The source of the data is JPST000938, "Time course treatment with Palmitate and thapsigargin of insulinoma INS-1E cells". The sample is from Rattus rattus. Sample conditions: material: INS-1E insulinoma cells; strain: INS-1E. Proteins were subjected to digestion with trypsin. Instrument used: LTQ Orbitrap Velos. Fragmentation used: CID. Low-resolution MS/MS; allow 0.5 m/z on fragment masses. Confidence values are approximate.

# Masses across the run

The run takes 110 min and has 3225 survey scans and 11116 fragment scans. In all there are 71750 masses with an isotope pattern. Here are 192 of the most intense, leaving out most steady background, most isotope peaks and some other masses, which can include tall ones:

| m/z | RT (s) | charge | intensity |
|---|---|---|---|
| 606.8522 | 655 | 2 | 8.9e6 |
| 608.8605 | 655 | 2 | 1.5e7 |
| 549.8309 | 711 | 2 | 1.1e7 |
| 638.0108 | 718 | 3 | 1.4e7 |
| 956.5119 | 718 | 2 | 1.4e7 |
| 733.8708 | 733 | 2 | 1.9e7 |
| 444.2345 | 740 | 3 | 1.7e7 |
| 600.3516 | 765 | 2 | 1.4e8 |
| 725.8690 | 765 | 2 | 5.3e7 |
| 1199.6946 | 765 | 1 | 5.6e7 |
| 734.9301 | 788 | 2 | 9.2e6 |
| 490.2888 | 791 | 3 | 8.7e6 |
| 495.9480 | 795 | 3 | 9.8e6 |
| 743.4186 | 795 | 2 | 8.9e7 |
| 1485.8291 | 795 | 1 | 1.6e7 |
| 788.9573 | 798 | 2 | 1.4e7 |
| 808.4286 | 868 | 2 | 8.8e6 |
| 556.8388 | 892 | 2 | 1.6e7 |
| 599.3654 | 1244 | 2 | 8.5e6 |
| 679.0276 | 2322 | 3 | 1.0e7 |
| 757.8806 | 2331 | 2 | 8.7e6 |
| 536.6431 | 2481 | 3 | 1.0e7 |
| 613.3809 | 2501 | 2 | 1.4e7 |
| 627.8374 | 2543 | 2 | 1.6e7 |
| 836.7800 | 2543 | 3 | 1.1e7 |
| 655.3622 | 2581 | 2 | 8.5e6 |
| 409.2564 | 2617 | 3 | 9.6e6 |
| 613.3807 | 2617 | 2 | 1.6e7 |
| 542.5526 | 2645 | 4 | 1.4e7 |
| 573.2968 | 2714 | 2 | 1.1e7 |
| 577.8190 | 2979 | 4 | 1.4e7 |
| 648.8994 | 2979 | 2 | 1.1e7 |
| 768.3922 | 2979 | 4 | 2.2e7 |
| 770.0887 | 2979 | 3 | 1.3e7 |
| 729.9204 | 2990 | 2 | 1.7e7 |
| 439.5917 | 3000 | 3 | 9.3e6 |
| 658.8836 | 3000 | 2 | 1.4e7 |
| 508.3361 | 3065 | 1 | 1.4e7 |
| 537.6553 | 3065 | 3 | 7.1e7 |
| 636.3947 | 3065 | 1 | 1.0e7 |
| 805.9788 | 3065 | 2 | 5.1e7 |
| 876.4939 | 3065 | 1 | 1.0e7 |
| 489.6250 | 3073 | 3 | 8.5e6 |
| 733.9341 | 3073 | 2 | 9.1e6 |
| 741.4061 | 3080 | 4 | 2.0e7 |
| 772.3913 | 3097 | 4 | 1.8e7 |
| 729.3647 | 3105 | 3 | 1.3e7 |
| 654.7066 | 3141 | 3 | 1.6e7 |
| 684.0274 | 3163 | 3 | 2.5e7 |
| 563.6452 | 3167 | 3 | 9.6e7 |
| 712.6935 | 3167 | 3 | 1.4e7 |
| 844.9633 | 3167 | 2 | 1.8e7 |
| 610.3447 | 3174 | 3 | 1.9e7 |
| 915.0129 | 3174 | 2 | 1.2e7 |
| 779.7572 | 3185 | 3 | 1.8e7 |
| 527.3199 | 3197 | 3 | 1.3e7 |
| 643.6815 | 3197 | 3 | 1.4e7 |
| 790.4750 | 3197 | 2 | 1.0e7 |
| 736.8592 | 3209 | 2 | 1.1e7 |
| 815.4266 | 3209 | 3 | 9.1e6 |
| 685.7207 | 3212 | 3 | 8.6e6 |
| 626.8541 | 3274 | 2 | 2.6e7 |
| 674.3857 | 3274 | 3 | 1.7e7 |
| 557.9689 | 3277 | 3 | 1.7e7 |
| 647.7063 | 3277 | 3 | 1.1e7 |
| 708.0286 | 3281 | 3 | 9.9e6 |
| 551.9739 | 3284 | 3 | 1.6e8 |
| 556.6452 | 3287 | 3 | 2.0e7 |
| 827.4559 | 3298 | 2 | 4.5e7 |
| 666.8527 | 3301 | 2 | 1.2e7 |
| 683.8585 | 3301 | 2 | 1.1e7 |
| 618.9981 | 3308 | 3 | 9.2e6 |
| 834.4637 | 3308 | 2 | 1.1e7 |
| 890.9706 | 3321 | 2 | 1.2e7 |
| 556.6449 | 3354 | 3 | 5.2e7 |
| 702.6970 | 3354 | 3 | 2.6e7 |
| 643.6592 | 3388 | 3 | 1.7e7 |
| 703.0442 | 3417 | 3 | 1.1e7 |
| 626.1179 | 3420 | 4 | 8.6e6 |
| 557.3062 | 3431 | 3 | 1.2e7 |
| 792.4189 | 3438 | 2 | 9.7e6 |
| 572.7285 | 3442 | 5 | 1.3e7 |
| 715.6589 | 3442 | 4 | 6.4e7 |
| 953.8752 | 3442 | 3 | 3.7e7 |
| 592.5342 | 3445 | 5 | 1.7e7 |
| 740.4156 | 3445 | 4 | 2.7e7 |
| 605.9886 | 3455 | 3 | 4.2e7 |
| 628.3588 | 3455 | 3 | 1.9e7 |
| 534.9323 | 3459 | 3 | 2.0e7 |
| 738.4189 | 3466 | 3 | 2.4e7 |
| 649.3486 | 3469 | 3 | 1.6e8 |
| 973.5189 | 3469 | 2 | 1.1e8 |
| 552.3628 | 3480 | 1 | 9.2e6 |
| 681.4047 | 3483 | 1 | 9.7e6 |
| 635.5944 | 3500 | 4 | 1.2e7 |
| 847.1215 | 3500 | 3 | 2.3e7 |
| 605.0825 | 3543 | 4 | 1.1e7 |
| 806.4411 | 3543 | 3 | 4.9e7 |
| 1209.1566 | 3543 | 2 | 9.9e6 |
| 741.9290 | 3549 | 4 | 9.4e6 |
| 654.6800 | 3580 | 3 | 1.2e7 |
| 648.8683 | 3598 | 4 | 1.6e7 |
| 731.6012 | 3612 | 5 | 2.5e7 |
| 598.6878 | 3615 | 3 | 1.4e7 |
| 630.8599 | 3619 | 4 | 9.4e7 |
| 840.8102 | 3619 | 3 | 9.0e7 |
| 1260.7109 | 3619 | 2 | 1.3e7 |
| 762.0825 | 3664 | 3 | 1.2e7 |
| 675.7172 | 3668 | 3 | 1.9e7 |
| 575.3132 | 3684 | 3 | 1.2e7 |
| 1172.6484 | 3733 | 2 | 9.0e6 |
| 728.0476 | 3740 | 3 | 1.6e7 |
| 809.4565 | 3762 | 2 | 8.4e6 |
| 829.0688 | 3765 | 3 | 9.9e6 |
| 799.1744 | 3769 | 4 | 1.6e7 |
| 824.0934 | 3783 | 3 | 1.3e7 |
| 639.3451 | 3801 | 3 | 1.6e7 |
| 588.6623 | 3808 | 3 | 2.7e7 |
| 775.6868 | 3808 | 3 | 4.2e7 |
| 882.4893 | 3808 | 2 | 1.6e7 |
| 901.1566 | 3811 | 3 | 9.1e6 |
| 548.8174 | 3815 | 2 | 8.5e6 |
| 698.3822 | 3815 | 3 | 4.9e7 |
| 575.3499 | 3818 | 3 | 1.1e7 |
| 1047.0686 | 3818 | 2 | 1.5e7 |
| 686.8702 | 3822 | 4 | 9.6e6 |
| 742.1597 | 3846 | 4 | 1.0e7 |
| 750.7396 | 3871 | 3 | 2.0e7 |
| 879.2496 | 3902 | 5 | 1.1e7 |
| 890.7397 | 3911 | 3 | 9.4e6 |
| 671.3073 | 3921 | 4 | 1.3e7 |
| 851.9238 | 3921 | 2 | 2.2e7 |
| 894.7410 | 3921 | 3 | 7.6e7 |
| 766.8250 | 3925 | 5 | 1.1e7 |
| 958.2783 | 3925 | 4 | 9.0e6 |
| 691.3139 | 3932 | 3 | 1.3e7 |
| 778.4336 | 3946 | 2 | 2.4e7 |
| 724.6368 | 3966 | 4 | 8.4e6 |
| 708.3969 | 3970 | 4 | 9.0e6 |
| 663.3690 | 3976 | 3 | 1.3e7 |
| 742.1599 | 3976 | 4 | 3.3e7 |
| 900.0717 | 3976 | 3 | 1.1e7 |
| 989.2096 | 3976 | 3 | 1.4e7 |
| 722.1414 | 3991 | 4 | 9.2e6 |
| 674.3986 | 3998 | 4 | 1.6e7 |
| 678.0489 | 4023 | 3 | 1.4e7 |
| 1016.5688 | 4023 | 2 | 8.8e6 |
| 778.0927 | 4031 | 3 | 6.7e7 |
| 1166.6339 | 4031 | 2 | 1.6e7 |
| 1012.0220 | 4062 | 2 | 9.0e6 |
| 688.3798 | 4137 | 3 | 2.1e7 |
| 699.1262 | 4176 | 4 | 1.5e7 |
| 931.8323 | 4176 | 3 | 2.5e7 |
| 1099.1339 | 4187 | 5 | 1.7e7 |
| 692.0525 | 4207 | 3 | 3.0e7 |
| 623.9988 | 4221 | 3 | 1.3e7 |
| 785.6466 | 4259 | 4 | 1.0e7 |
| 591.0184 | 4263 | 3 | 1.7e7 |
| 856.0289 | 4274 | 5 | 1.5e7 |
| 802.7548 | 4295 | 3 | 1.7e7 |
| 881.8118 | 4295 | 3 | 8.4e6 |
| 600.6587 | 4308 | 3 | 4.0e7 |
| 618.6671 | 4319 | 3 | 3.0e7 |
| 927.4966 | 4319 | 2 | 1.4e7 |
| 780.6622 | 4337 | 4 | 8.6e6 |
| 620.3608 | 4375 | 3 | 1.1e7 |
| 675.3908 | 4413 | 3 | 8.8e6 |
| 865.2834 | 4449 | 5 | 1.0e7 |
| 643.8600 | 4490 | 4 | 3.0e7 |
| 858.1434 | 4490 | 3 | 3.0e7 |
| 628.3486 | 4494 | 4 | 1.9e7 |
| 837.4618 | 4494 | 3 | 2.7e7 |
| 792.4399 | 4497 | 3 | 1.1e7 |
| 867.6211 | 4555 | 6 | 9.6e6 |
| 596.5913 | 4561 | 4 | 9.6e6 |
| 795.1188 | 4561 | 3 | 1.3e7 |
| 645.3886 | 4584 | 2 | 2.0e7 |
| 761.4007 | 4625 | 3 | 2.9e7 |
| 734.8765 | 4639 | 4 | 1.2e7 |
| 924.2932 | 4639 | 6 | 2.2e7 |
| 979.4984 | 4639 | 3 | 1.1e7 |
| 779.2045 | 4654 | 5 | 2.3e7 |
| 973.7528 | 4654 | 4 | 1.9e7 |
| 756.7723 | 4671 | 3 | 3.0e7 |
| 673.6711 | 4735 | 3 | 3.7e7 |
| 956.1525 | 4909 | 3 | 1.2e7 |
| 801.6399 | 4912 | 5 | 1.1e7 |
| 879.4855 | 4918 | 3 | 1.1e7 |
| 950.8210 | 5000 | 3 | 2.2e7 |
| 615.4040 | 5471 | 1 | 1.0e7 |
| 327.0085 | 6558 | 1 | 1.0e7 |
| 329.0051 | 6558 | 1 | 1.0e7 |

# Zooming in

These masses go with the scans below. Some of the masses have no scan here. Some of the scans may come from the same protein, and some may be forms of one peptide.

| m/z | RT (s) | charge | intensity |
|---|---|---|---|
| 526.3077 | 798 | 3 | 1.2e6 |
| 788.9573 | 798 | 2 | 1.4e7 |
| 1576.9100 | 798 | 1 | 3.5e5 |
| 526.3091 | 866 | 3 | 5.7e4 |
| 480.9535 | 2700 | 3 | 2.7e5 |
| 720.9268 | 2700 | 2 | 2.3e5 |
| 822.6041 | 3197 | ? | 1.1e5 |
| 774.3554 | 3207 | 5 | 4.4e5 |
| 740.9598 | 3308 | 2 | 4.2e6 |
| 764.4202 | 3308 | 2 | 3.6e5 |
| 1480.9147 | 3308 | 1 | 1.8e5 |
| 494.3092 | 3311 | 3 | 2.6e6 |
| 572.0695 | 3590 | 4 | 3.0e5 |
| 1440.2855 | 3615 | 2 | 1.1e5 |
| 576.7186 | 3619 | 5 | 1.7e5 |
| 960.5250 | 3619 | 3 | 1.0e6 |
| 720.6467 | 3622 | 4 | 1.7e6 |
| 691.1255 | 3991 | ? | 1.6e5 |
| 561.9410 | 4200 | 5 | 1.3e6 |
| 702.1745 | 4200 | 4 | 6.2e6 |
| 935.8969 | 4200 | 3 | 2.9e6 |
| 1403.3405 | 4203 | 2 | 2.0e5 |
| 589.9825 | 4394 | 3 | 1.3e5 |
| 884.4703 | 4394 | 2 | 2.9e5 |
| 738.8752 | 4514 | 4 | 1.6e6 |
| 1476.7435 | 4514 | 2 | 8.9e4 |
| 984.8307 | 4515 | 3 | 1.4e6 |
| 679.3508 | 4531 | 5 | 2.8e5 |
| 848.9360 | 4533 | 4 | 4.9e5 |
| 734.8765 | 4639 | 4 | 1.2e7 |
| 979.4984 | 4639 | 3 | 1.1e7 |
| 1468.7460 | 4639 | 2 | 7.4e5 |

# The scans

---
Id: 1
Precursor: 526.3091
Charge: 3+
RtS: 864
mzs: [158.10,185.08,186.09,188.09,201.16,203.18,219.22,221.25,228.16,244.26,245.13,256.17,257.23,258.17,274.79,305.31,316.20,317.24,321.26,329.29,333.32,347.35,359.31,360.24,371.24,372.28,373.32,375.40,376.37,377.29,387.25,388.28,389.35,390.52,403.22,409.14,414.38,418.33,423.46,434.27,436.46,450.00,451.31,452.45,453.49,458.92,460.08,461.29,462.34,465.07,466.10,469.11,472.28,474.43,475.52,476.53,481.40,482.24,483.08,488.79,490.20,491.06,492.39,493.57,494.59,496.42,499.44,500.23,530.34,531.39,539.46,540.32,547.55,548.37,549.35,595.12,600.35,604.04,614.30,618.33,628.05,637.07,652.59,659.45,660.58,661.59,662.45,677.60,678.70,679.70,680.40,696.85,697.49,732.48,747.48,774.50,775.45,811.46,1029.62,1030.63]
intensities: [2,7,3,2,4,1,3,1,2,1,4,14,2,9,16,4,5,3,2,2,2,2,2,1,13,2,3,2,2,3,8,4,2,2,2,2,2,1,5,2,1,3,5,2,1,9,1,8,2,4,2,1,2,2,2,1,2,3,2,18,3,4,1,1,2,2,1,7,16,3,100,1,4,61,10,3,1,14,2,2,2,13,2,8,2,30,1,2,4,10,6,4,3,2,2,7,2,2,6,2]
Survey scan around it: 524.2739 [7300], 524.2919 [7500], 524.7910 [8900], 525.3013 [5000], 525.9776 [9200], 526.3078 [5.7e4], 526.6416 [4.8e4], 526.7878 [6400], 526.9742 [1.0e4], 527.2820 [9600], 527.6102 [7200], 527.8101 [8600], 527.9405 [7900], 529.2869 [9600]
Interpretation: [Acetyl]-AAADEPK[iTRAQ8plex]PK[iTRAQ8plex]
Chance of being right: 99%
Protein: Adenosine kinase (Adk, Q64640, Rattus norvegicus)
Fragment annotation: [(185.08, "b(2)"), (256.17, "b(3)"), (274.79, "y(2)^2"), (371.24, "b(4)"), (372.28, "b(4) 13C"), (451.31, "y(1)"), (452.45, "y(1) 13C"), (482.24, "b(5)-H2O"), (488.79, "y(8)^3"), (500.23, "b(5)"), (530.34, "y(2)-H2O or y(4)-H2O^2"), (539.46, "y(4)^2"), (548.37, "y(2)"), (549.35, "y(2) 13C"), (604.04, "y(5)^2"), (661.59, "y(6)^2"), (732.48, "y(8)^2"), (1029.62, "b(7)"), (1030.63, "b(7) 13C")]

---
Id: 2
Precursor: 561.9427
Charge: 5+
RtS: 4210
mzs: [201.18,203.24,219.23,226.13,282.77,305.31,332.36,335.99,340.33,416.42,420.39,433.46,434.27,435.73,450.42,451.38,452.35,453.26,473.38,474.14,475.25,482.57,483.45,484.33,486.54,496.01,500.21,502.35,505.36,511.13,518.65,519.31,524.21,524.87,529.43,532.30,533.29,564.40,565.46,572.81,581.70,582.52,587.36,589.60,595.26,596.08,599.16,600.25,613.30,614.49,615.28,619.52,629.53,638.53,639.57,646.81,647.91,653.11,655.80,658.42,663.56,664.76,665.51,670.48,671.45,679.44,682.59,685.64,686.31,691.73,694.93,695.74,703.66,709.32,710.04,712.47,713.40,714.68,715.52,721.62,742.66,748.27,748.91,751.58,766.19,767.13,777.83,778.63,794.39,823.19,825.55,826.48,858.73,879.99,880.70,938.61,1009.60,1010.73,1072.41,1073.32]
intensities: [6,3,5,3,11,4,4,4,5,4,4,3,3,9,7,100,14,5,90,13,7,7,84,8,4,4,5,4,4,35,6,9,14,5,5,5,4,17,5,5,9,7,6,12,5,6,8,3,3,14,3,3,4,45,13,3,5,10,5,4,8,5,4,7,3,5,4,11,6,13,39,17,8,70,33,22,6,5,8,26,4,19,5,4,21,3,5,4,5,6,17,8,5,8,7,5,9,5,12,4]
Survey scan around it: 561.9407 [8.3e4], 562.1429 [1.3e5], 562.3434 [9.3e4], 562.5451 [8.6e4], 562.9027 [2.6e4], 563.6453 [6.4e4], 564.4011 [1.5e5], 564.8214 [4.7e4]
Interpretation: [iTRAQ8plex]-DIK[iTRAQ8plex]PQNLLLDPDTAVLK[iTRAQ8plex]
Chance of being right: 99%
Protein: Glycogen synthase kinase-3 beta (Gsk3b, P18266, Rattus norvegicus)
Fragment annotation: [(282.77, "y(2)^2"), (420.39, "b(1)"), (451.38, "y(1)"), (452.35, "y(1) 13C"), (483.45, "b(3)^2"), (505.36, "a(2)"), (564.40, "y(2)"), (565.46, "y(2) 13C"), (581.70, "y(8)^2"), (638.53, "y(9)^2"), (653.11, "b(6)^2"), (663.56, "y(3)"), (694.93, "y(10)^2"), (709.32, "b(7)^2"), (766.19, "b(8)^2"), (1072.41, "b(14)^2")]

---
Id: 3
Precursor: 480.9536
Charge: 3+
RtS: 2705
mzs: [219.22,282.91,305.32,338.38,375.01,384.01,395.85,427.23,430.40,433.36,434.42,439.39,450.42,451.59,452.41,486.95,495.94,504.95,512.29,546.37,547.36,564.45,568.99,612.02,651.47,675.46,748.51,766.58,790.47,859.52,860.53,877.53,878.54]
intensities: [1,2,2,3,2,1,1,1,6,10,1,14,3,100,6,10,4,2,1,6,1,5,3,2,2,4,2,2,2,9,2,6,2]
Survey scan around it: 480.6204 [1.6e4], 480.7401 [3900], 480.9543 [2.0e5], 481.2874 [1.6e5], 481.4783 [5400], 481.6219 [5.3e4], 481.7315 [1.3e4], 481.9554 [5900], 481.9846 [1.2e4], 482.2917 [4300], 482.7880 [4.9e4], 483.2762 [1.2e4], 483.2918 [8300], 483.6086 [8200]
Interpretation: [iTRAQ8plex]-QLEDSLK[iTRAQ8plex]
Chance of being right: 98%
Protein: GRIP and coiled-coil domain-containing protein 2 (Gcc2, D3ZZL9, Rattus norvegicus)
Fragment annotation: [(282.91, "y(2)^2"), (430.40, "b(5)-H2O^2"), (433.36, "b(1)"), (434.42, "b(1) 13C"), (439.39, "b(5)^2 or y(5)-H2O^2"), (451.59, "y(1)"), (452.41, "y(1) 13C"), (486.95, "b(6)-H2O^2"), (546.37, "b(2)"), (547.36, "b(2) 13C"), (564.45, "y(2)"), (675.46, "b(3)"), (766.58, "y(4)"), (790.47, "b(4)"), (859.52, "b(5)-H2O"), (877.53, "b(5)"), (878.54, "b(5) 13C")]

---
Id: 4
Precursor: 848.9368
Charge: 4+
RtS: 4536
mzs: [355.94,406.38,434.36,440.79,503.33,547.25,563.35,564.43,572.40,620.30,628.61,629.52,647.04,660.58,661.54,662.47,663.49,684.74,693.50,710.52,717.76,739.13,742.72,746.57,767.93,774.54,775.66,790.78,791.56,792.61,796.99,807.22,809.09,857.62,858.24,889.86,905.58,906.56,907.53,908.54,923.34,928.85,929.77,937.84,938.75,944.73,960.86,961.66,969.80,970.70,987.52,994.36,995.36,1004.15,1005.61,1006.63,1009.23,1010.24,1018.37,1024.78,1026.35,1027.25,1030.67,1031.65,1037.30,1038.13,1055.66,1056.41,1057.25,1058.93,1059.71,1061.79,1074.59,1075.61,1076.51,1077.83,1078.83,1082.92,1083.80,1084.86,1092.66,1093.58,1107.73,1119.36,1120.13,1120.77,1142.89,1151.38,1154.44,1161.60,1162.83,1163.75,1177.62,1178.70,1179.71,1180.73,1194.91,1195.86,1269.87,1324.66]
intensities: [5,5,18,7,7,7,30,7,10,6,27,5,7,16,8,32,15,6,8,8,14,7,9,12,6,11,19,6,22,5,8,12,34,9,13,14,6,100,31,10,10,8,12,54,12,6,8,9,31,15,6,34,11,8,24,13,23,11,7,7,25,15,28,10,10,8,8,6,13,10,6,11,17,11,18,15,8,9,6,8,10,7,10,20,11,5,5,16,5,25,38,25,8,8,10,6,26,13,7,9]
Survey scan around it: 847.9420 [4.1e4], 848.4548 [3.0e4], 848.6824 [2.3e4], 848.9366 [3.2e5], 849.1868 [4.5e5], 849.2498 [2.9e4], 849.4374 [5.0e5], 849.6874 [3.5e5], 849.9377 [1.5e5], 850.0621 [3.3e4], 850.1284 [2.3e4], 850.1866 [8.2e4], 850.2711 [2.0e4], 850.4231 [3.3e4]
Interpretation: [iTRAQ8plex]-EEVEDVSSYLC[Carbamidomethyl]TELDK[iTRAQ8plex]IPM[Oxidation]AQRR
Chance of being right: 99%
Protein: C-Jun-amino-terminal kinase-interacting protein 3 (Mapk8ip3, A6HCY7, Rattus norvegicus)
Fragment annotation: [(406.38, "a(1)"), (434.36, "b(1)"), (563.35, "b(2)"), (564.43, "b(2) 13C"), (662.47, "b(3)"), (663.49, "b(3) 13C"), (774.54, "y(6)"), (791.56, "b(4)"), (792.61, "b(4) 13C"), (889.86, "y(12)^2"), (906.56, "b(5)"), (907.53, "b(5) 13C"), (969.80, "y(13)^2"), (1005.61, "b(6)"), (1006.63, "b(6) 13C"), (1026.35, "y(14)^2"), (1074.59, "b(7)-H2O"), (1075.61, "b(7)-H2O 13C"), (1092.66, "b(7)"), (1093.58, "b(7) 13C"), (1107.73, "y(15)^2"), (1151.38, "y(16)^2"), (1179.71, "b(8)"), (1180.73, "b(8) 13C"), (1194.91, "y(17)^2")]

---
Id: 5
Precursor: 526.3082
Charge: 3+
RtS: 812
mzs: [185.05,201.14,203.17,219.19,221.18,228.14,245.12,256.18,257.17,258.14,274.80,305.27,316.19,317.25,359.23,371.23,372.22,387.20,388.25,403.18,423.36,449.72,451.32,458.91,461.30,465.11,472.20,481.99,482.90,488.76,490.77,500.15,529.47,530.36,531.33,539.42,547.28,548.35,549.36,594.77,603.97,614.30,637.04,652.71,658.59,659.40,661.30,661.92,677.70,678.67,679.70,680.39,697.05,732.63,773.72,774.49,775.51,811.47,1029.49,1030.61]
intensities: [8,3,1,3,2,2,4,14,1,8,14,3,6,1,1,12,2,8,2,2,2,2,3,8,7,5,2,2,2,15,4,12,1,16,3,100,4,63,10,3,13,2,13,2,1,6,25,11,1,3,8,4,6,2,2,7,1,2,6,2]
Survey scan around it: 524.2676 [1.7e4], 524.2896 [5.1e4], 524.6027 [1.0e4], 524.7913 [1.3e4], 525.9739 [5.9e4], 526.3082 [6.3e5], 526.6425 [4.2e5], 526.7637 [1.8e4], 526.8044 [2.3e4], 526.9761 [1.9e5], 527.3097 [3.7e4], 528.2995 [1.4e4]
The same precursor as scan 1. Recurring here: that scan's b(7), y(1), y(2), y(2)^2, y(4)^2, y(5)^2, y(6)^2 and y(8)^3.
Interpretation: [Acetyl]-AAADEPK[iTRAQ8plex]PK[iTRAQ8plex]
Chance of being right: 99%
Protein: Adenosine kinase (Adk, Q64640, Rattus norvegicus)
Fragment annotation: [(185.05, "b(2)"), (256.18, "b(3)"), (274.80, "y(2)^2"), (371.23, "b(4)"), (372.22, "b(4) 13C"), (451.32, "y(1)"), (488.76, "y(8)^3"), (490.77, "y(3)^2"), (500.15, "b(5)"), (530.36, "y(2)-H2O"), (539.42, "y(4)^2"), (548.35, "y(2)"), (549.36, "y(2) 13C"), (603.97, "y(5)^2"), (661.30, "y(6)^2"), (697.05, "y(7)^2"), (1029.49, "b(7)"), (1030.61, "b(7) 13C")]

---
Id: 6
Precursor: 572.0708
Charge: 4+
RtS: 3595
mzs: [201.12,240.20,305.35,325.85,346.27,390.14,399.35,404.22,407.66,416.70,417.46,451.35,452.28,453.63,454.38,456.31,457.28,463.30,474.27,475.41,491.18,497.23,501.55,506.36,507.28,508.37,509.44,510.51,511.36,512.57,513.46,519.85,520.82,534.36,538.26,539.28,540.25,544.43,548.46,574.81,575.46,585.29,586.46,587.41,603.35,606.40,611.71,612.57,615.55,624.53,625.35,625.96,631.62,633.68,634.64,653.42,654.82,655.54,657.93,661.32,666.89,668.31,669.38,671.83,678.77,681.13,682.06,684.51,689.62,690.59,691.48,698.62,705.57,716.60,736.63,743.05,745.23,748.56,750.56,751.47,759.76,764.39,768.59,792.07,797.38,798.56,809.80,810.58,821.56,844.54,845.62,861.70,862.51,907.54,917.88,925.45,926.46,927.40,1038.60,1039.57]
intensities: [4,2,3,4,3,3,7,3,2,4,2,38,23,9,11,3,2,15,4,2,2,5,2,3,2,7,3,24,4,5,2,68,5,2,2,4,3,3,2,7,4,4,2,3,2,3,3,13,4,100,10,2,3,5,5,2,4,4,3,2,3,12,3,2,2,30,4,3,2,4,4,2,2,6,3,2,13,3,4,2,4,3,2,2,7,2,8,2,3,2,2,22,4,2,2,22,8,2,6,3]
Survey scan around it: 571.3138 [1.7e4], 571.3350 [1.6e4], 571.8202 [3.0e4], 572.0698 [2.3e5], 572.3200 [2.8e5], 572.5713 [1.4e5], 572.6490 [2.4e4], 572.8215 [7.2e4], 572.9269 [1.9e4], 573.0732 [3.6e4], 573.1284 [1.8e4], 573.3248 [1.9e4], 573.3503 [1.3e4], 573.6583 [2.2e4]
Interpretation: [iTRAQ8plex]-M[Oxidation]SEEQLVELRADIK[iTRAQ8plex]
Chance of being right: 99%
Protein: Spermatogenesis associated, serine-rich 2 (Spats2, A0A8I6ANK6, Rattus norvegicus)
Fragment annotation: [(451.35, "y(1)"), (463.30, "b(5)^2"), (510.51, "y(6)^2"), (519.85, "b(6)^2"), (539.28, "b(2)"), (624.53, "y(8)^2"), (668.31, "b(3)"), (669.38, "b(3) 13C"), (681.13, "y(9)^2"), (745.23, "y(10)^2"), (750.56, "y(4)"), (751.47, "y(4) 13C"), (797.38, "b(4)"), (798.56, "b(4) 13C"), (861.70, "b(12)^2"), (925.45, "b(5)"), (926.46, "b(5) 13C"), (1038.60, "b(6)"), (1039.57, "b(6) 13C")]

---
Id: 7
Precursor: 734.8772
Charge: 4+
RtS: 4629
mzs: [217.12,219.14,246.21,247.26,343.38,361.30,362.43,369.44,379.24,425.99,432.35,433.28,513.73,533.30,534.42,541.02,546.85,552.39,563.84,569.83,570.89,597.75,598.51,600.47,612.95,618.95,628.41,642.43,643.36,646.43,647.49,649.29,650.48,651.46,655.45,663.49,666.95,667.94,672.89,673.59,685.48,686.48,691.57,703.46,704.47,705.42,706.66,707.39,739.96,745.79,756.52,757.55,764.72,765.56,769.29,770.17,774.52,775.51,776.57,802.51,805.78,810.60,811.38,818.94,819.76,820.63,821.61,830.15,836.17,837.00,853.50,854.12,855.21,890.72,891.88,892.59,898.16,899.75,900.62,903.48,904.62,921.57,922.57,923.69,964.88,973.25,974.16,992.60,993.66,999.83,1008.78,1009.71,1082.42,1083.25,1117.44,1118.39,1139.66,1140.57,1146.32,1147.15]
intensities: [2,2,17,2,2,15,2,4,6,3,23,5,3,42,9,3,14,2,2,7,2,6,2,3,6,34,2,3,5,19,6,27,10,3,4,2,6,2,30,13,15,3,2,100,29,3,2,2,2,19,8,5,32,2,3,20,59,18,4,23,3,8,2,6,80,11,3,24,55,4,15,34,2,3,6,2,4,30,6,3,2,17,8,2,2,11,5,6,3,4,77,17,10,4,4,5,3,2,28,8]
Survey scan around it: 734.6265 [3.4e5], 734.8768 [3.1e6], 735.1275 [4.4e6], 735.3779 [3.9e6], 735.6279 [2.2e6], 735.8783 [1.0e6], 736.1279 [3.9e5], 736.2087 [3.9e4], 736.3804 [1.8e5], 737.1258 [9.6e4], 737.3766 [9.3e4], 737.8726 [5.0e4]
Interpretation: [iTRAQ8plex]-K[iTRAQ8plex]IC[Carbamidomethyl]ALDDNVC[Carbamidomethyl]M[Oxidation]AFAGLTADAR
Chance of being right: 99%
Protein: Proteasome subunit alpha type (rCG_38543, A6KMC6, Rattus norvegicus)
Fragment annotation: [(246.21, "y(2)"), (361.30, "y(3)"), (362.43, "y(3) 13C"), (432.35, "y(4)"), (433.28, "y(4) 13C"), (533.30, "y(5)"), (534.42, "y(5) 13C"), (646.43, "y(6)"), (647.49, "y(6) 13C"), (655.45, "b(6)^2"), (685.48, "y(7)-H2O"), (703.46, "y(7)"), (704.47, "y(7) 13C"), (756.52, "y(8)-H2O"), (757.55, "y(8)-H2O 13C"), (770.17, "b(8)^2"), (774.52, "y(8)"), (775.51, "y(8) 13C"), (819.76, "b(9)^2"), (899.75, "b(10)^2"), (921.57, "y(9)"), (922.57, "y(9) 13C"), (973.25, "b(11)^2"), (992.60, "y(10)"), (1008.78, "b(12)^2"), (1082.42, "b(13)^2"), (1139.66, "y(11)"), (1140.57, "y(11) 13C"), (1146.32, "b(15)^2")]

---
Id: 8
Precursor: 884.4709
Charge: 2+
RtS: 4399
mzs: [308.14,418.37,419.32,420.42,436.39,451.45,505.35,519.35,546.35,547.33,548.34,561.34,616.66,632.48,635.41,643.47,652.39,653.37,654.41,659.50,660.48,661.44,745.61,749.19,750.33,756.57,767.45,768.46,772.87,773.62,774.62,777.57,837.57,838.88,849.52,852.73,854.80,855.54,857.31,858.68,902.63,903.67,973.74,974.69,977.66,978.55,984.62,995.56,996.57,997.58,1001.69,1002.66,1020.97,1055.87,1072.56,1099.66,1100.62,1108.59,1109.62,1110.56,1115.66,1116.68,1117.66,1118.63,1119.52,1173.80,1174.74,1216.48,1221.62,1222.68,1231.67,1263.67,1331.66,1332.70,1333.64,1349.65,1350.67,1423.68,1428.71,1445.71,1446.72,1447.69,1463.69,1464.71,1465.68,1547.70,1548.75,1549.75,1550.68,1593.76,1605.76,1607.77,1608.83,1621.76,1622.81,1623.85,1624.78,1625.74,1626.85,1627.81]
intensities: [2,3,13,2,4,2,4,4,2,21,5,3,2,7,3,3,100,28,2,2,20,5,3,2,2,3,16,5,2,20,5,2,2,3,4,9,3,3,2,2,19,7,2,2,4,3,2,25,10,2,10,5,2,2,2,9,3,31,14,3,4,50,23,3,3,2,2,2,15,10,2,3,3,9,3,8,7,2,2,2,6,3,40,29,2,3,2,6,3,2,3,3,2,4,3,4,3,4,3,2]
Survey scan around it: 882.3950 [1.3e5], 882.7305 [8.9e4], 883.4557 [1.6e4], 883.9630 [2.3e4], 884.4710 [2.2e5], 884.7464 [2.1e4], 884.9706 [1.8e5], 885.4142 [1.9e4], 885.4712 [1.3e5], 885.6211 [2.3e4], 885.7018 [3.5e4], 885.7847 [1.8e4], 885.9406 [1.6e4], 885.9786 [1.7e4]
Interpretation: [iTRAQ8plex]-NQLLEVDFC[Carbamidomethyl]IGR
Chance of being right: 99%
Protein: COP9 (Constitutive photomorphogenic) homolog, subunit 7b (Arabidopsis thaliana) (Predicted), isoform CRA_b (Cops7b, A6JWJ3, Rattus norvegicus)
Fragment annotation: [(419.32, "b(1)"), (420.42, "b(1) 13C"), (505.35, "y(4)"), (519.35, "a(2)"), (547.33, "b(2)"), (548.34, "b(2) 13C"), (632.48, "a(3)"), (635.41, "y(5)-NH3"), (643.47, "b(3)-NH3"), (652.39, "y(5)"), (653.37, "y(5) 13C"), (660.48, "b(3)"), (661.44, "b(3) 13C"), (745.61, "a(4)"), (756.57, "b(4)-NH3"), (767.45, "y(6)"), (768.46, "y(6) 13C"), (773.62, "b(4)"), (774.62, "b(4) 13C"), (849.52, "y(7)-NH3"), (902.63, "b(5)"), (903.67, "b(5) 13C"), (984.62, "b(6)-NH3"), (995.56, "y(8)"), (996.57, "y(8) 13C"), (1001.69, "b(6)"), (1002.66, "b(6) 13C"), (1099.66, "b(7)-NH3"), (1100.62, "b(7)-NH3 13C"), (1108.59, "y(9)"), (1109.62, "y(9) 13C"), (1116.68, "b(7)"), (1117.66, "b(7) 13C"), (1221.62, "y(10)"), (1222.68, "y(10) 13C"), (1263.67, "b(8)"), (1331.66, "y(11)-H2O"), (1332.70, "y(11)-NH3"), (1333.64, "y(11)-NH3 13C"), (1349.65, "y(11)"), (1350.67, "y(11) 13C")]

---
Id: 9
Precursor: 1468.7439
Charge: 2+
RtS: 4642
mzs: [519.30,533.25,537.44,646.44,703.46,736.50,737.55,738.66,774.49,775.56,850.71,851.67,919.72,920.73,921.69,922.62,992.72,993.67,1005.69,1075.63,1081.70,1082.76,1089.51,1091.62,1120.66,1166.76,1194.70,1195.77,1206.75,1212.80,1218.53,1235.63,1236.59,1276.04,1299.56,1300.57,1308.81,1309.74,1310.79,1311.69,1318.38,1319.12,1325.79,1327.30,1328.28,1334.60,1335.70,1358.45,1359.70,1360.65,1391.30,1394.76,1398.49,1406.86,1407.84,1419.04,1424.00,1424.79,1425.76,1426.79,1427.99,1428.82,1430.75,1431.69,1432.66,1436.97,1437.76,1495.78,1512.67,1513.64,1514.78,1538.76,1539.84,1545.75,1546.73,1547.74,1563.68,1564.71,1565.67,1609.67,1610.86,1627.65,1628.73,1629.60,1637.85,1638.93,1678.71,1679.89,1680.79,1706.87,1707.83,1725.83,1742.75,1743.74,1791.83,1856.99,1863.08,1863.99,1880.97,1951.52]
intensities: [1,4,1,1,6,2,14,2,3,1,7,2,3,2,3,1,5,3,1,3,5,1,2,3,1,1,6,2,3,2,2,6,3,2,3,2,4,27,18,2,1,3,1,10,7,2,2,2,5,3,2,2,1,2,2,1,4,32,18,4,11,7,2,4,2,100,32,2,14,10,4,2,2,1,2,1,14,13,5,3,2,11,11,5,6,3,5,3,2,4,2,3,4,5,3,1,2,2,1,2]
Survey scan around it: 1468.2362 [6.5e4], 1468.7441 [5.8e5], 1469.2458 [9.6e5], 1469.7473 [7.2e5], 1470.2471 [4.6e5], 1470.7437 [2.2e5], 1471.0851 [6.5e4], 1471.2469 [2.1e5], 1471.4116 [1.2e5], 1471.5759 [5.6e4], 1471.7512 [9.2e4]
The same neutral mass as scan 7, at another charge and at about the same time. Shared peaks include scan 7's y(5), y(7) and y(8).
Interpretation: [iTRAQ8plex]-K[iTRAQ8plex]IC[Carbamidomethyl]ALDDNVC[Carbamidomethyl]M[Oxidation]AFAGLTADAR
Chance of being right: 99%
Protein: Proteasome subunit alpha type (rCG_38543, A6KMC6, Rattus norvegicus)
Fragment annotation: [(533.25, "y(5)"), (703.46, "y(7)"), (737.55, "b(1)"), (738.66, "b(1) 13C"), (774.49, "y(8)"), (775.56, "y(8) 13C"), (850.71, "b(2)"), (851.67, "b(2) 13C"), (992.72, "b(3)-H2O"), (1081.70, "b(4)"), (1082.76, "b(4) 13C"), (1194.70, "b(5)"), (1195.77, "b(5) 13C"), (1299.56, "y(12)"), (1300.57, "y(12) 13C"), (1309.74, "b(6)"), (1310.79, "b(6) 13C"), (1424.79, "b(7)"), (1425.76, "b(7) 13C"), (1512.67, "y(14)"), (1513.64, "y(14) 13C"), (1538.76, "b(8)"), (1539.84, "b(8) 13C"), (1609.67, "y(15)-H2O"), (1610.86, "y(15)-H2O 13C"), (1627.65, "y(15)"), (1628.73, "y(15) 13C"), (1637.85, "b(9)"), (1638.93, "b(9) 13C"), (1742.75, "y(16)"), (1743.74, "y(16) 13C")]

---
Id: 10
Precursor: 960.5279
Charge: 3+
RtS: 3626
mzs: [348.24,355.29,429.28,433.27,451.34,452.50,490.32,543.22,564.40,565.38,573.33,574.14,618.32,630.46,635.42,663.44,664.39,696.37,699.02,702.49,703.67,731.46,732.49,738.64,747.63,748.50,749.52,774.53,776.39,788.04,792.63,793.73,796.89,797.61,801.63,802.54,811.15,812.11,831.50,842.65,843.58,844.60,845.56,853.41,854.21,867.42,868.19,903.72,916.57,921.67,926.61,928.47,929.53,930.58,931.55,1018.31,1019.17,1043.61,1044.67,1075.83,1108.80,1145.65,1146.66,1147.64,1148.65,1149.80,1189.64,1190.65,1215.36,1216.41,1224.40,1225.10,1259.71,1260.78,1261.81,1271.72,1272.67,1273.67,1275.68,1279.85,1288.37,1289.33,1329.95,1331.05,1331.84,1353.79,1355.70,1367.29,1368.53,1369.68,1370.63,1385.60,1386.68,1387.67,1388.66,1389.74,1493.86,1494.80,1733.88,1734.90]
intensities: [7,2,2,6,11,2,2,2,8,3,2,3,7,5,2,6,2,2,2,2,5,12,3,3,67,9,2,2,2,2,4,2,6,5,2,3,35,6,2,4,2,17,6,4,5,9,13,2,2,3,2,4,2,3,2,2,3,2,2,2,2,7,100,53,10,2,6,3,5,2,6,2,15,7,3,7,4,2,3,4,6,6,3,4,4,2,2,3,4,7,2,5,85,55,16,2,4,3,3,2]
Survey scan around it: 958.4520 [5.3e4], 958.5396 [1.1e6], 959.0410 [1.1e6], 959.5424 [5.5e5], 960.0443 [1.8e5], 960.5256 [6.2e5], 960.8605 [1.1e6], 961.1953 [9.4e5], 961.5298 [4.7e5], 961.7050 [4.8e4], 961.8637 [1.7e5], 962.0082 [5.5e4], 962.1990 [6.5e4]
Interpretation: [iTRAQ8plex]-QGQIINPSEDPHLPQEEVLK[iTRAQ8plex]
Chance of being right: 99%
Protein: 2-oxoisovalerate dehydrogenase subunit alpha, mitochondrial (Bckdha, P11960, Rattus norvegicus)
Fragment annotation: [(451.34, "y(1)"), (452.50, "y(1) 13C"), (490.32, "b(2)"), (564.40, "y(2)"), (565.38, "y(2) 13C"), (618.32, "b(3)"), (630.46, "y(8)^2"), (663.44, "y(3)"), (664.39, "y(3) 13C"), (731.46, "b(4)"), (732.49, "b(4) 13C"), (747.63, "y(10)^2"), (774.53, "y(4)-H2O"), (792.63, "y(4)"), (793.73, "y(4) 13C"), (811.15, "b(12)^2"), (844.60, "b(5)"), (845.56, "b(5) 13C"), (867.42, "b(13)^2"), (921.67, "y(5)"), (930.58, "a(6)"), (1146.66, "y(7)"), (1147.64, "y(7) 13C"), (1224.40, "y(19)^2"), (1259.71, "y(8)"), (1260.78, "y(8) 13C"), (1271.72, "b(9)"), (1272.67, "b(9) 13C"), (1369.68, "b(10)-NH3"), (1370.63, "b(10)-NH3 13C"), (1386.68, "b(10)"), (1387.67, "b(10) 13C"), (1493.86, "y(10)"), (1494.80, "y(10) 13C"), (1733.88, "b(13)"), (1734.90, "b(13) 13C")]

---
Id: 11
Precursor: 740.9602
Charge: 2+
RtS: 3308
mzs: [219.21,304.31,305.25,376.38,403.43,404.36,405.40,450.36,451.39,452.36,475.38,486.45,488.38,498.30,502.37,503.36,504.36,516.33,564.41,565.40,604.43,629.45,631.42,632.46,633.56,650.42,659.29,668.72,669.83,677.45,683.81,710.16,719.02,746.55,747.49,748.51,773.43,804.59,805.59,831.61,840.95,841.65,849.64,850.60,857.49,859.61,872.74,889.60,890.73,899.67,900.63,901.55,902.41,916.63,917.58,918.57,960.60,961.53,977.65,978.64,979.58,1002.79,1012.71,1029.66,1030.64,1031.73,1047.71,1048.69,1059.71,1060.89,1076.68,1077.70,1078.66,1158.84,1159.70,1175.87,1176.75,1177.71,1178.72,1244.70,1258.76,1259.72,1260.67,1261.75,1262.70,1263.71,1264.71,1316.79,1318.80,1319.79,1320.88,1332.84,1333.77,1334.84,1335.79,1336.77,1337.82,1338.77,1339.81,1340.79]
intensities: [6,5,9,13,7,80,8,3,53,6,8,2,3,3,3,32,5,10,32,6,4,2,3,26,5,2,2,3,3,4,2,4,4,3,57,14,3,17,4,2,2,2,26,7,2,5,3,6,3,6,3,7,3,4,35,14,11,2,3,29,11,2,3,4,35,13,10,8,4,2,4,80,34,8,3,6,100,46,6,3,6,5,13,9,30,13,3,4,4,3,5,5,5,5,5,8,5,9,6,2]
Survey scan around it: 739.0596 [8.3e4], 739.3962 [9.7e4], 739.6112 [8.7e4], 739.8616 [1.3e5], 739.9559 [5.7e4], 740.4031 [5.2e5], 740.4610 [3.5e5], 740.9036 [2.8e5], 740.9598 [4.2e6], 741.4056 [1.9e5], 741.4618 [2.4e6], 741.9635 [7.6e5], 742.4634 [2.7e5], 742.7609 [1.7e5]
Interpretation: [iTRAQ8plex]-VVEDGILK[iTRAQ8plex]
Chance of being right: 99%
Protein: Catenin alpha-1 (Ctnna1, Q5U302, Rattus norvegicus)
Fragment annotation: [(376.38, "a(1)"), (404.36, "b(1)"), (405.40, "b(1) 13C"), (451.39, "y(1)"), (452.36, "y(1) 13C"), (475.38, "a(2)"), (503.36, "b(2)"), (504.36, "b(2) 13C"), (564.41, "y(2)"), (565.40, "y(2) 13C"), (604.43, "a(3)"), (632.46, "b(3)"), (633.56, "b(3) 13C"), (677.45, "y(3)"), (747.49, "b(4)"), (748.51, "b(4) 13C"), (804.59, "b(5)"), (805.59, "b(5) 13C"), (831.61, "y(5)-H2O"), (849.64, "y(5)"), (850.60, "y(5) 13C"), (889.60, "a(6)"), (899.67, "b(6)-H2O"), (900.63, "b(6)-H2O 13C"), (917.58, "b(6)"), (918.57, "b(6) 13C"), (960.60, "y(6)-H2O"), (978.64, "y(6)"), (979.58, "y(6) 13C"), (1012.71, "b(7)-H2O"), (1030.64, "b(7)"), (1031.73, "b(7) 13C"), (1059.71, "y(7)-H2O"), (1060.89, "y(7)-H2O 13C"), (1077.70, "y(7)"), (1078.66, "y(7) 13C")]

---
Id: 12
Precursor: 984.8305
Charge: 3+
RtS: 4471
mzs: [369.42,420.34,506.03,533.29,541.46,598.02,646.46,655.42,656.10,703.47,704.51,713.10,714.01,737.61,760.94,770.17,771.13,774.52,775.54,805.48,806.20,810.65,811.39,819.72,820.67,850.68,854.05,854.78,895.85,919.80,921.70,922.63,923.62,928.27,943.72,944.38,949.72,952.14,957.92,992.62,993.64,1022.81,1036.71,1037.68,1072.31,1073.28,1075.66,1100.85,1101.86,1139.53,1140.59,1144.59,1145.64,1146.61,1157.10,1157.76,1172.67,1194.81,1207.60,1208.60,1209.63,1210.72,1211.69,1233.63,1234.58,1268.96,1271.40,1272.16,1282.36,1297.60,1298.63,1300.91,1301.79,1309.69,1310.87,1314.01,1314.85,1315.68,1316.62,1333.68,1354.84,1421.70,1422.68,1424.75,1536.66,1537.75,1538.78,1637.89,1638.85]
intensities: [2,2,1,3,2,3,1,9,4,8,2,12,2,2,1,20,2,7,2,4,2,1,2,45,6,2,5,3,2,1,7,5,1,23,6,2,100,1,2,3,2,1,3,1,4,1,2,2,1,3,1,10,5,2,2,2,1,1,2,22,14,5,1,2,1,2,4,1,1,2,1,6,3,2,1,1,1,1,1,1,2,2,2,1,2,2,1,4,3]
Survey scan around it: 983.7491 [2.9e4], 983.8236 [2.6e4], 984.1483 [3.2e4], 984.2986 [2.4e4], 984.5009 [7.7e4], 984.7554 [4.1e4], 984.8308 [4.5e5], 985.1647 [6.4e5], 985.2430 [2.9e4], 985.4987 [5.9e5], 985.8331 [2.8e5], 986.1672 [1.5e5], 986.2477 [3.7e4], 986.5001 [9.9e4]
Compared with scan 7, this peptide measures about 15.99 Da heavier. The peaks in common include scan 7's b(6)^2, b(8)^2, b(9)^2, y(5), y(7), y(8) and y(9).
Interpretation: [iTRAQ8plex]-K[iTRAQ8plex]IC[Carbamidomethyl]ALDDNVC[Carbamidomethyl]M[Dioxidation]AFAGLTADAR
Chance of being right: 90%
Protein: Proteasome subunit alpha type (rCG_38543, A6KMC6, Rattus norvegicus)
Fragment annotation: [(533.29, "y(5)"), (598.02, "b(5)^2"), (655.42, "b(6)^2"), (703.47, "y(7)"), (704.51, "y(7) 13C"), (713.10, "b(7)^2"), (737.61, "b(1)"), (770.17, "b(8)^2"), (774.52, "y(8)"), (775.54, "y(8) 13C"), (819.72, "b(9)^2"), (921.70, "y(9)"), (928.27, "y(17)-NH3^2"), (1297.60, "y(12)-H2O"), (1298.63, "y(12)-H2O 13C"), (1637.89, "b(9)"), (1638.85, "b(9) 13C")]

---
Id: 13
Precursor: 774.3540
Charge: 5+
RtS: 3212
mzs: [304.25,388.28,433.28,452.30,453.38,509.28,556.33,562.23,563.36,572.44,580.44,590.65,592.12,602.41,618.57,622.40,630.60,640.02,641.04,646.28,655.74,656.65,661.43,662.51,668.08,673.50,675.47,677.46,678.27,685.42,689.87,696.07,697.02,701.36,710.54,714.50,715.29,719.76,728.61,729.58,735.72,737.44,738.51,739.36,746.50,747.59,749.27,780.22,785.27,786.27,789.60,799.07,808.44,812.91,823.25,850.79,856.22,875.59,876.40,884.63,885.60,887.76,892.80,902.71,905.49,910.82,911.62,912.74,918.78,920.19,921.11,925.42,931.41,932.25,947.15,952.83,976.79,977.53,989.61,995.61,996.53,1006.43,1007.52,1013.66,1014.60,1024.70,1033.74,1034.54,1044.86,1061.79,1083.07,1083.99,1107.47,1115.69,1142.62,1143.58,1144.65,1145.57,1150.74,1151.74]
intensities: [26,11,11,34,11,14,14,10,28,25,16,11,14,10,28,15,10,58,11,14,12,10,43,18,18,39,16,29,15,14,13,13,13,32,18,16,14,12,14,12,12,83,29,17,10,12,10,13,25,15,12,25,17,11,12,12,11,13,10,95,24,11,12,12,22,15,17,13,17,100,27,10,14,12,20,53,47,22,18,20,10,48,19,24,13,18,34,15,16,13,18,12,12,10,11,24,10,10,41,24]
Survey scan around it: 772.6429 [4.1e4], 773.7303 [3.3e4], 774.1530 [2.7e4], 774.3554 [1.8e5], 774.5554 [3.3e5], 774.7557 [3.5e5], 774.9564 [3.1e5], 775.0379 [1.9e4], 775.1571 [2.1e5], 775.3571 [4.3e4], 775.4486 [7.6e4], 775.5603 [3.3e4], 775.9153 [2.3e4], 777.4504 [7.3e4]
Interpretation: [iTRAQ8plex]-M[Oxidation]GIDFETGM[Oxidation]HIPHNLAGDEVSHHTEDVEEER
Chance of being right: 99%
Protein: RCG56048 (Brpf1, A6IBQ0, Rattus norvegicus)
Fragment annotation: [(304.25, "y(2)"), (433.28, "y(3)"), (452.30, "b(1)"), (453.38, "b(1) 13C"), (509.28, "b(2)"), (562.23, "y(4)"), (622.40, "b(3)"), (661.43, "y(5)"), (662.51, "y(5) 13C"), (701.36, "b(16)^3"), (737.44, "b(4)"), (738.51, "b(4) 13C"), (884.63, "y(15)^2"), (905.49, "y(7)"), (920.19, "y(16)^2"), (952.83, "y(25)^3"), (976.79, "y(17)^2"), (1006.43, "y(8)"), (1007.52, "y(8) 13C"), (1013.66, "b(6)"), (1014.60, "b(6) 13C"), (1033.74, "y(18)^2"), (1143.58, "y(9)"), (1144.65, "y(9) 13C"), (1150.74, "y(20)^2")]

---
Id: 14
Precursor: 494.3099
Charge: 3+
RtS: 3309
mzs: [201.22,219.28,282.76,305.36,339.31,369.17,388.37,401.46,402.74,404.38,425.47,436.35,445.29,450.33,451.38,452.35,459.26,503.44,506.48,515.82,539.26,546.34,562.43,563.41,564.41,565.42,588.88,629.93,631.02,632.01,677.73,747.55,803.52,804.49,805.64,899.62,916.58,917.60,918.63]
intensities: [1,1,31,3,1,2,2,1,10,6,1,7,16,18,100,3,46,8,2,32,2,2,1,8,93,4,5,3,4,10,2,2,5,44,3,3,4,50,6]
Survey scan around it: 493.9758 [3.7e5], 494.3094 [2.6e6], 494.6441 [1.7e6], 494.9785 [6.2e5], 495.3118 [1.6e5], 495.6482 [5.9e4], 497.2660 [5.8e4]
The same neutral mass as scan 11, in a different charge state and at about the same time. Recurring here: scan 11's b(1), b(2), b(4), b(5), b(6), y(1) and y(2).
Interpretation: [iTRAQ8plex]-VVEDGILK[iTRAQ8plex]
Chance of being right: 99%
Protein: Catenin alpha-1 (Ctnna1, Q5U302, Rattus norvegicus)
Fragment annotation: [(282.76, "y(2)^2"), (402.74, "b(5)^2"), (404.38, "b(1)"), (450.33, "b(6)-H2O^2"), (451.38, "y(1)"), (452.35, "y(1) 13C"), (459.26, "b(6)^2"), (503.44, "b(2)"), (515.82, "b(7)^2"), (564.41, "y(2)"), (565.42, "y(2) 13C"), (747.55, "b(4)"), (804.49, "b(5)"), (805.64, "b(5) 13C"), (899.62, "b(6)-H2O"), (917.60, "b(6)"), (918.63, "b(6) 13C")]

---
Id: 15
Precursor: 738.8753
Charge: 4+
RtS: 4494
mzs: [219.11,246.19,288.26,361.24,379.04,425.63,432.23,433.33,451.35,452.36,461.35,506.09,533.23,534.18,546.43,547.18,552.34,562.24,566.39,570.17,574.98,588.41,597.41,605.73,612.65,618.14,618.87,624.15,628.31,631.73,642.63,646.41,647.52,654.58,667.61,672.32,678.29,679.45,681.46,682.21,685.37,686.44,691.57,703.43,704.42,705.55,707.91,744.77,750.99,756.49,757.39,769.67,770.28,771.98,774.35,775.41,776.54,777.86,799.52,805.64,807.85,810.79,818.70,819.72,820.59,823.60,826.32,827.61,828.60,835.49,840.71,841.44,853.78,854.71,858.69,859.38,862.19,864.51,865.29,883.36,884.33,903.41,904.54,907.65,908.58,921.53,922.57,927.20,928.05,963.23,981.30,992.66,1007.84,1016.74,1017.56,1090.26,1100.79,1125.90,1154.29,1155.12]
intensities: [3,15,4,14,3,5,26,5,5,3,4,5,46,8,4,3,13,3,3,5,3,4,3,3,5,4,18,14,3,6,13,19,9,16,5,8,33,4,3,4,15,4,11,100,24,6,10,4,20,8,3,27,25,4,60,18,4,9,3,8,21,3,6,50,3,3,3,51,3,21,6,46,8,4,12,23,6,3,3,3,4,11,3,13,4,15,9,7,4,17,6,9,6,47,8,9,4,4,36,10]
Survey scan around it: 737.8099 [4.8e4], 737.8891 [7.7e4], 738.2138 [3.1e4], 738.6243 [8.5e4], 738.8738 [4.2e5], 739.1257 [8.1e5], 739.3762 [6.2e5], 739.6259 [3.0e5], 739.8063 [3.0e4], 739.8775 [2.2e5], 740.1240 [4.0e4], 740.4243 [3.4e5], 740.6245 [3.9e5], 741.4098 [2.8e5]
Same neutral mass as scan 12, in a different charge state and at about the same time. The peaks in common include that scan's b(8)^2, b(9)^2, y(5), y(7), y(8) and y(9).
Interpretation: [iTRAQ8plex]-K[iTRAQ8plex]IC[Carbamidomethyl]ALDDNVC[Carbamidomethyl]M[Dioxidation]AFAGLTADAR
Chance of being right: 80%
Next best: another sequence or form, probability 20%
Protein: Proteasome subunit alpha type (rCG_38543, A6KMC6, Rattus norvegicus), if the peptide is right
Fragment annotation: [(246.19, "y(2)"), (361.24, "y(3)"), (432.23, "y(4)"), (433.33, "y(4) 13C"), (533.23, "y(5)"), (534.18, "y(5) 13C"), (646.41, "y(6)"), (647.52, "y(6) 13C"), (685.37, "y(7)-H2O"), (703.43, "y(7)"), (704.42, "y(7) 13C"), (707.91, "y(13)^2"), (770.28, "b(8)^2"), (774.35, "y(8)"), (775.41, "y(8) 13C"), (819.72, "b(9)^2"), (921.53, "y(9)"), (922.57, "y(9) 13C"), (992.66, "b(3)-H2O or y(10)"), (1016.74, "b(12)^2"), (1090.26, "b(13)^2"), (1154.29, "b(15)^2")]

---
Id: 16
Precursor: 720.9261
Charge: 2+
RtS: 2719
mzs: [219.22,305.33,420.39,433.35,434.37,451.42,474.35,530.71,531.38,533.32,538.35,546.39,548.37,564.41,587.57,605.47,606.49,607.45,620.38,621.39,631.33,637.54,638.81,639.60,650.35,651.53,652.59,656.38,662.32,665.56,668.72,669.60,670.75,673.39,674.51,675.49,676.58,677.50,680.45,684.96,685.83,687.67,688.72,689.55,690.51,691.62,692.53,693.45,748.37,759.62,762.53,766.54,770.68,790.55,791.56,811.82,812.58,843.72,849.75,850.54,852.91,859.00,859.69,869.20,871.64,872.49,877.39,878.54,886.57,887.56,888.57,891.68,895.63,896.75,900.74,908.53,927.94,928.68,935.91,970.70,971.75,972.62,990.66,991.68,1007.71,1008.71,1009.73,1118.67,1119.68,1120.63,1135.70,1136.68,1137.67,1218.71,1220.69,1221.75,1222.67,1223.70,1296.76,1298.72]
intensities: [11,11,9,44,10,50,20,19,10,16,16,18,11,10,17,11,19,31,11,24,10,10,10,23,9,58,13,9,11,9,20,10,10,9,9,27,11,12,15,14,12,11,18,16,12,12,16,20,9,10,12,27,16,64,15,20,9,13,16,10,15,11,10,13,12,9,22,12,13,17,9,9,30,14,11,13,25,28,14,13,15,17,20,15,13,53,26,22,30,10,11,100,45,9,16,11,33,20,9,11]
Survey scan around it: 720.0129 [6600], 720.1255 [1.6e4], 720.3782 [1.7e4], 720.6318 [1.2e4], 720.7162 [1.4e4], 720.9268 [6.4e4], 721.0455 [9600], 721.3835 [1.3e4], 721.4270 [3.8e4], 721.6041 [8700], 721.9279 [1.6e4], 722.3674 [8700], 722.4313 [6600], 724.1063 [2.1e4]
Same neutral mass as scan 3, in a different charge state and at about the same time. The peaks in common include that scan's b(1), b(2), b(3), b(4), y(1), y(2) and y(4).
Interpretation: [iTRAQ8plex]-QLEDSLK[iTRAQ8plex]
Chance of being right: 99%
Protein: GRIP and coiled-coil domain-containing protein 2 (Gcc2, D3ZZL9, Rattus norvegicus)
Fragment annotation: [(433.35, "b(1)"), (451.42, "y(1)"), (546.39, "b(2)"), (564.41, "y(2)"), (651.53, "y(3)"), (652.59, "y(3) 13C"), (675.49, "b(3)"), (676.58, "b(3) 13C"), (766.54, "y(4)"), (790.55, "b(4)"), (791.56, "b(4) 13C"), (895.63, "y(5)"), (896.75, "y(5) 13C"), (972.62, "b(6)-H2O"), (990.66, "b(6)"), (1008.71, "y(6)"), (1009.73, "y(6) 13C")]

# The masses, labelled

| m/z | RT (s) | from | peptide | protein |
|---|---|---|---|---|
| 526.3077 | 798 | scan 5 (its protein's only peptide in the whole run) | [Acetyl]-AAADEPK[iTRAQ8plex]PK[iTRAQ8plex] | Adk (rests on one peptide) |
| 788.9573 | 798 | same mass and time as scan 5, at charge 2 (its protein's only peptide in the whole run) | [Acetyl]-AAADEPK[iTRAQ8plex]PK[iTRAQ8plex] | Adk (rests on one peptide) |
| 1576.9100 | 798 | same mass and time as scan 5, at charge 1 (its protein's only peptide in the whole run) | [Acetyl]-AAADEPK[iTRAQ8plex]PK[iTRAQ8plex] | Adk (rests on one peptide) |
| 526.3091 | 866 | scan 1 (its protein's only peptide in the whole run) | [Acetyl]-AAADEPK[iTRAQ8plex]PK[iTRAQ8plex] | Adk (rests on one peptide) |
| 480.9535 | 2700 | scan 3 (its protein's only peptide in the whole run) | [iTRAQ8plex]-QLEDSLK[iTRAQ8plex] | Gcc2 (rests on one peptide) |
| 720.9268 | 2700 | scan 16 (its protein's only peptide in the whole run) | [iTRAQ8plex]-QLEDSLK[iTRAQ8plex] | Gcc2 (rests on one peptide) |
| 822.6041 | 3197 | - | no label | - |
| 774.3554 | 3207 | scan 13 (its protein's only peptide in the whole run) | [iTRAQ8plex]-M[Oxidation]GIDFETGM[Oxidation]HIPHNLAGDEVSHHTEDVEEER | Brpf1 (rests on one peptide) |
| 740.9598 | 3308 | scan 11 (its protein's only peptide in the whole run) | [iTRAQ8plex]-VVEDGILK[iTRAQ8plex] | Ctnna1 (rests on one peptide) |
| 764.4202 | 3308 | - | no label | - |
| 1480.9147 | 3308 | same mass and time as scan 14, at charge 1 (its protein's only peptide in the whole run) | [iTRAQ8plex]-VVEDGILK[iTRAQ8plex] | Ctnna1 (rests on one peptide) |
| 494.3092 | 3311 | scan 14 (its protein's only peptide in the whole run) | [iTRAQ8plex]-VVEDGILK[iTRAQ8plex] | Ctnna1 (rests on one peptide) |
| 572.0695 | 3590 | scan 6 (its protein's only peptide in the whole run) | [iTRAQ8plex]-M[Oxidation]SEEQLVELRADIK[iTRAQ8plex] | Spats2 (rests on one peptide) |
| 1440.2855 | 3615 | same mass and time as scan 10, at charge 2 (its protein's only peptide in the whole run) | [iTRAQ8plex]-QGQIINPSEDPHLPQEEVLK[iTRAQ8plex] | Bckdha (rests on one peptide) |
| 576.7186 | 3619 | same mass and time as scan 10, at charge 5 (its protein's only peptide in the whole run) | [iTRAQ8plex]-QGQIINPSEDPHLPQEEVLK[iTRAQ8plex] | Bckdha (rests on one peptide) |
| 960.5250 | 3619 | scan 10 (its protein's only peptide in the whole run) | [iTRAQ8plex]-QGQIINPSEDPHLPQEEVLK[iTRAQ8plex] | Bckdha (rests on one peptide) |
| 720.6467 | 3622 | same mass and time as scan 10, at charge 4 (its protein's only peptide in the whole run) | [iTRAQ8plex]-QGQIINPSEDPHLPQEEVLK[iTRAQ8plex] | Bckdha (rests on one peptide) |
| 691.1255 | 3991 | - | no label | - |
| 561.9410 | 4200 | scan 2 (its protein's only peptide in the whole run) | [iTRAQ8plex]-DIK[iTRAQ8plex]PQNLLLDPDTAVLK[iTRAQ8plex] | Gsk3b (rests on one peptide) |
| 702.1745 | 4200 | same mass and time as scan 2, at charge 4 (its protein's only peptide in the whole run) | [iTRAQ8plex]-DIK[iTRAQ8plex]PQNLLLDPDTAVLK[iTRAQ8plex] | Gsk3b (rests on one peptide) |
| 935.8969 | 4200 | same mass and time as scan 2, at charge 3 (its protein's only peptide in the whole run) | [iTRAQ8plex]-DIK[iTRAQ8plex]PQNLLLDPDTAVLK[iTRAQ8plex] | Gsk3b (rests on one peptide) |
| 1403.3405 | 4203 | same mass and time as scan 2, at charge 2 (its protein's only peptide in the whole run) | [iTRAQ8plex]-DIK[iTRAQ8plex]PQNLLLDPDTAVLK[iTRAQ8plex] | Gsk3b (rests on one peptide) |
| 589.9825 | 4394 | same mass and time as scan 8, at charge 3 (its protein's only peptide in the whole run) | [iTRAQ8plex]-NQLLEVDFC[Carbamidomethyl]IGR | Cops7b (rests on one peptide) |
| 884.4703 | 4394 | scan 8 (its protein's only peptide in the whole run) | [iTRAQ8plex]-NQLLEVDFC[Carbamidomethyl]IGR | Cops7b (rests on one peptide) |
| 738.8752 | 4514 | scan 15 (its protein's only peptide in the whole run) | [iTRAQ8plex]-K[iTRAQ8plex]IC[Carbamidomethyl]ALDDNVC[Carbamidomethyl]M[Dioxidation]AFAGLTADAR (uncertain) | Proteasome subunit alpha type (A6KMC6), if the peptide is right (rests on one peptide) |
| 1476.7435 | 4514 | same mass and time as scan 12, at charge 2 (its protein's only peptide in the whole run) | [iTRAQ8plex]-K[iTRAQ8plex]IC[Carbamidomethyl]ALDDNVC[Carbamidomethyl]M[Dioxidation]AFAGLTADAR | Proteasome subunit alpha type (A6KMC6) (rests on one peptide) |
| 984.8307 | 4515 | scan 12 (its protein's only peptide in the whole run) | [iTRAQ8plex]-K[iTRAQ8plex]IC[Carbamidomethyl]ALDDNVC[Carbamidomethyl]M[Dioxidation]AFAGLTADAR | Proteasome subunit alpha type (A6KMC6) (rests on one peptide) |
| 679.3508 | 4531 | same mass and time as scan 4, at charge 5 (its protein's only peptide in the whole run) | [iTRAQ8plex]-EEVEDVSSYLC[Carbamidomethyl]TELDK[iTRAQ8plex]IPM[Oxidation]AQRR | Mapk8ip3 (rests on one peptide) |
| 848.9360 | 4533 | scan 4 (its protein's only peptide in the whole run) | [iTRAQ8plex]-EEVEDVSSYLC[Carbamidomethyl]TELDK[iTRAQ8plex]IPM[Oxidation]AQRR | Mapk8ip3 (rests on one peptide) |
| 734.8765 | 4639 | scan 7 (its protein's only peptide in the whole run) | [iTRAQ8plex]-K[iTRAQ8plex]IC[Carbamidomethyl]ALDDNVC[Carbamidomethyl]M[Oxidation]AFAGLTADAR | Proteasome subunit alpha type (A6KMC6) (rests on one peptide) |
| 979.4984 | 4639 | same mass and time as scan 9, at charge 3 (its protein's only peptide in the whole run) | [iTRAQ8plex]-K[iTRAQ8plex]IC[Carbamidomethyl]ALDDNVC[Carbamidomethyl]M[Oxidation]AFAGLTADAR | Proteasome subunit alpha type (A6KMC6) (rests on one peptide) |
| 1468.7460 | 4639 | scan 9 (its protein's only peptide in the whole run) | [iTRAQ8plex]-K[iTRAQ8plex]IC[Carbamidomethyl]ALDDNVC[Carbamidomethyl]M[Oxidation]AFAGLTADAR | Proteasome subunit alpha type (A6KMC6) (rests on one peptide) |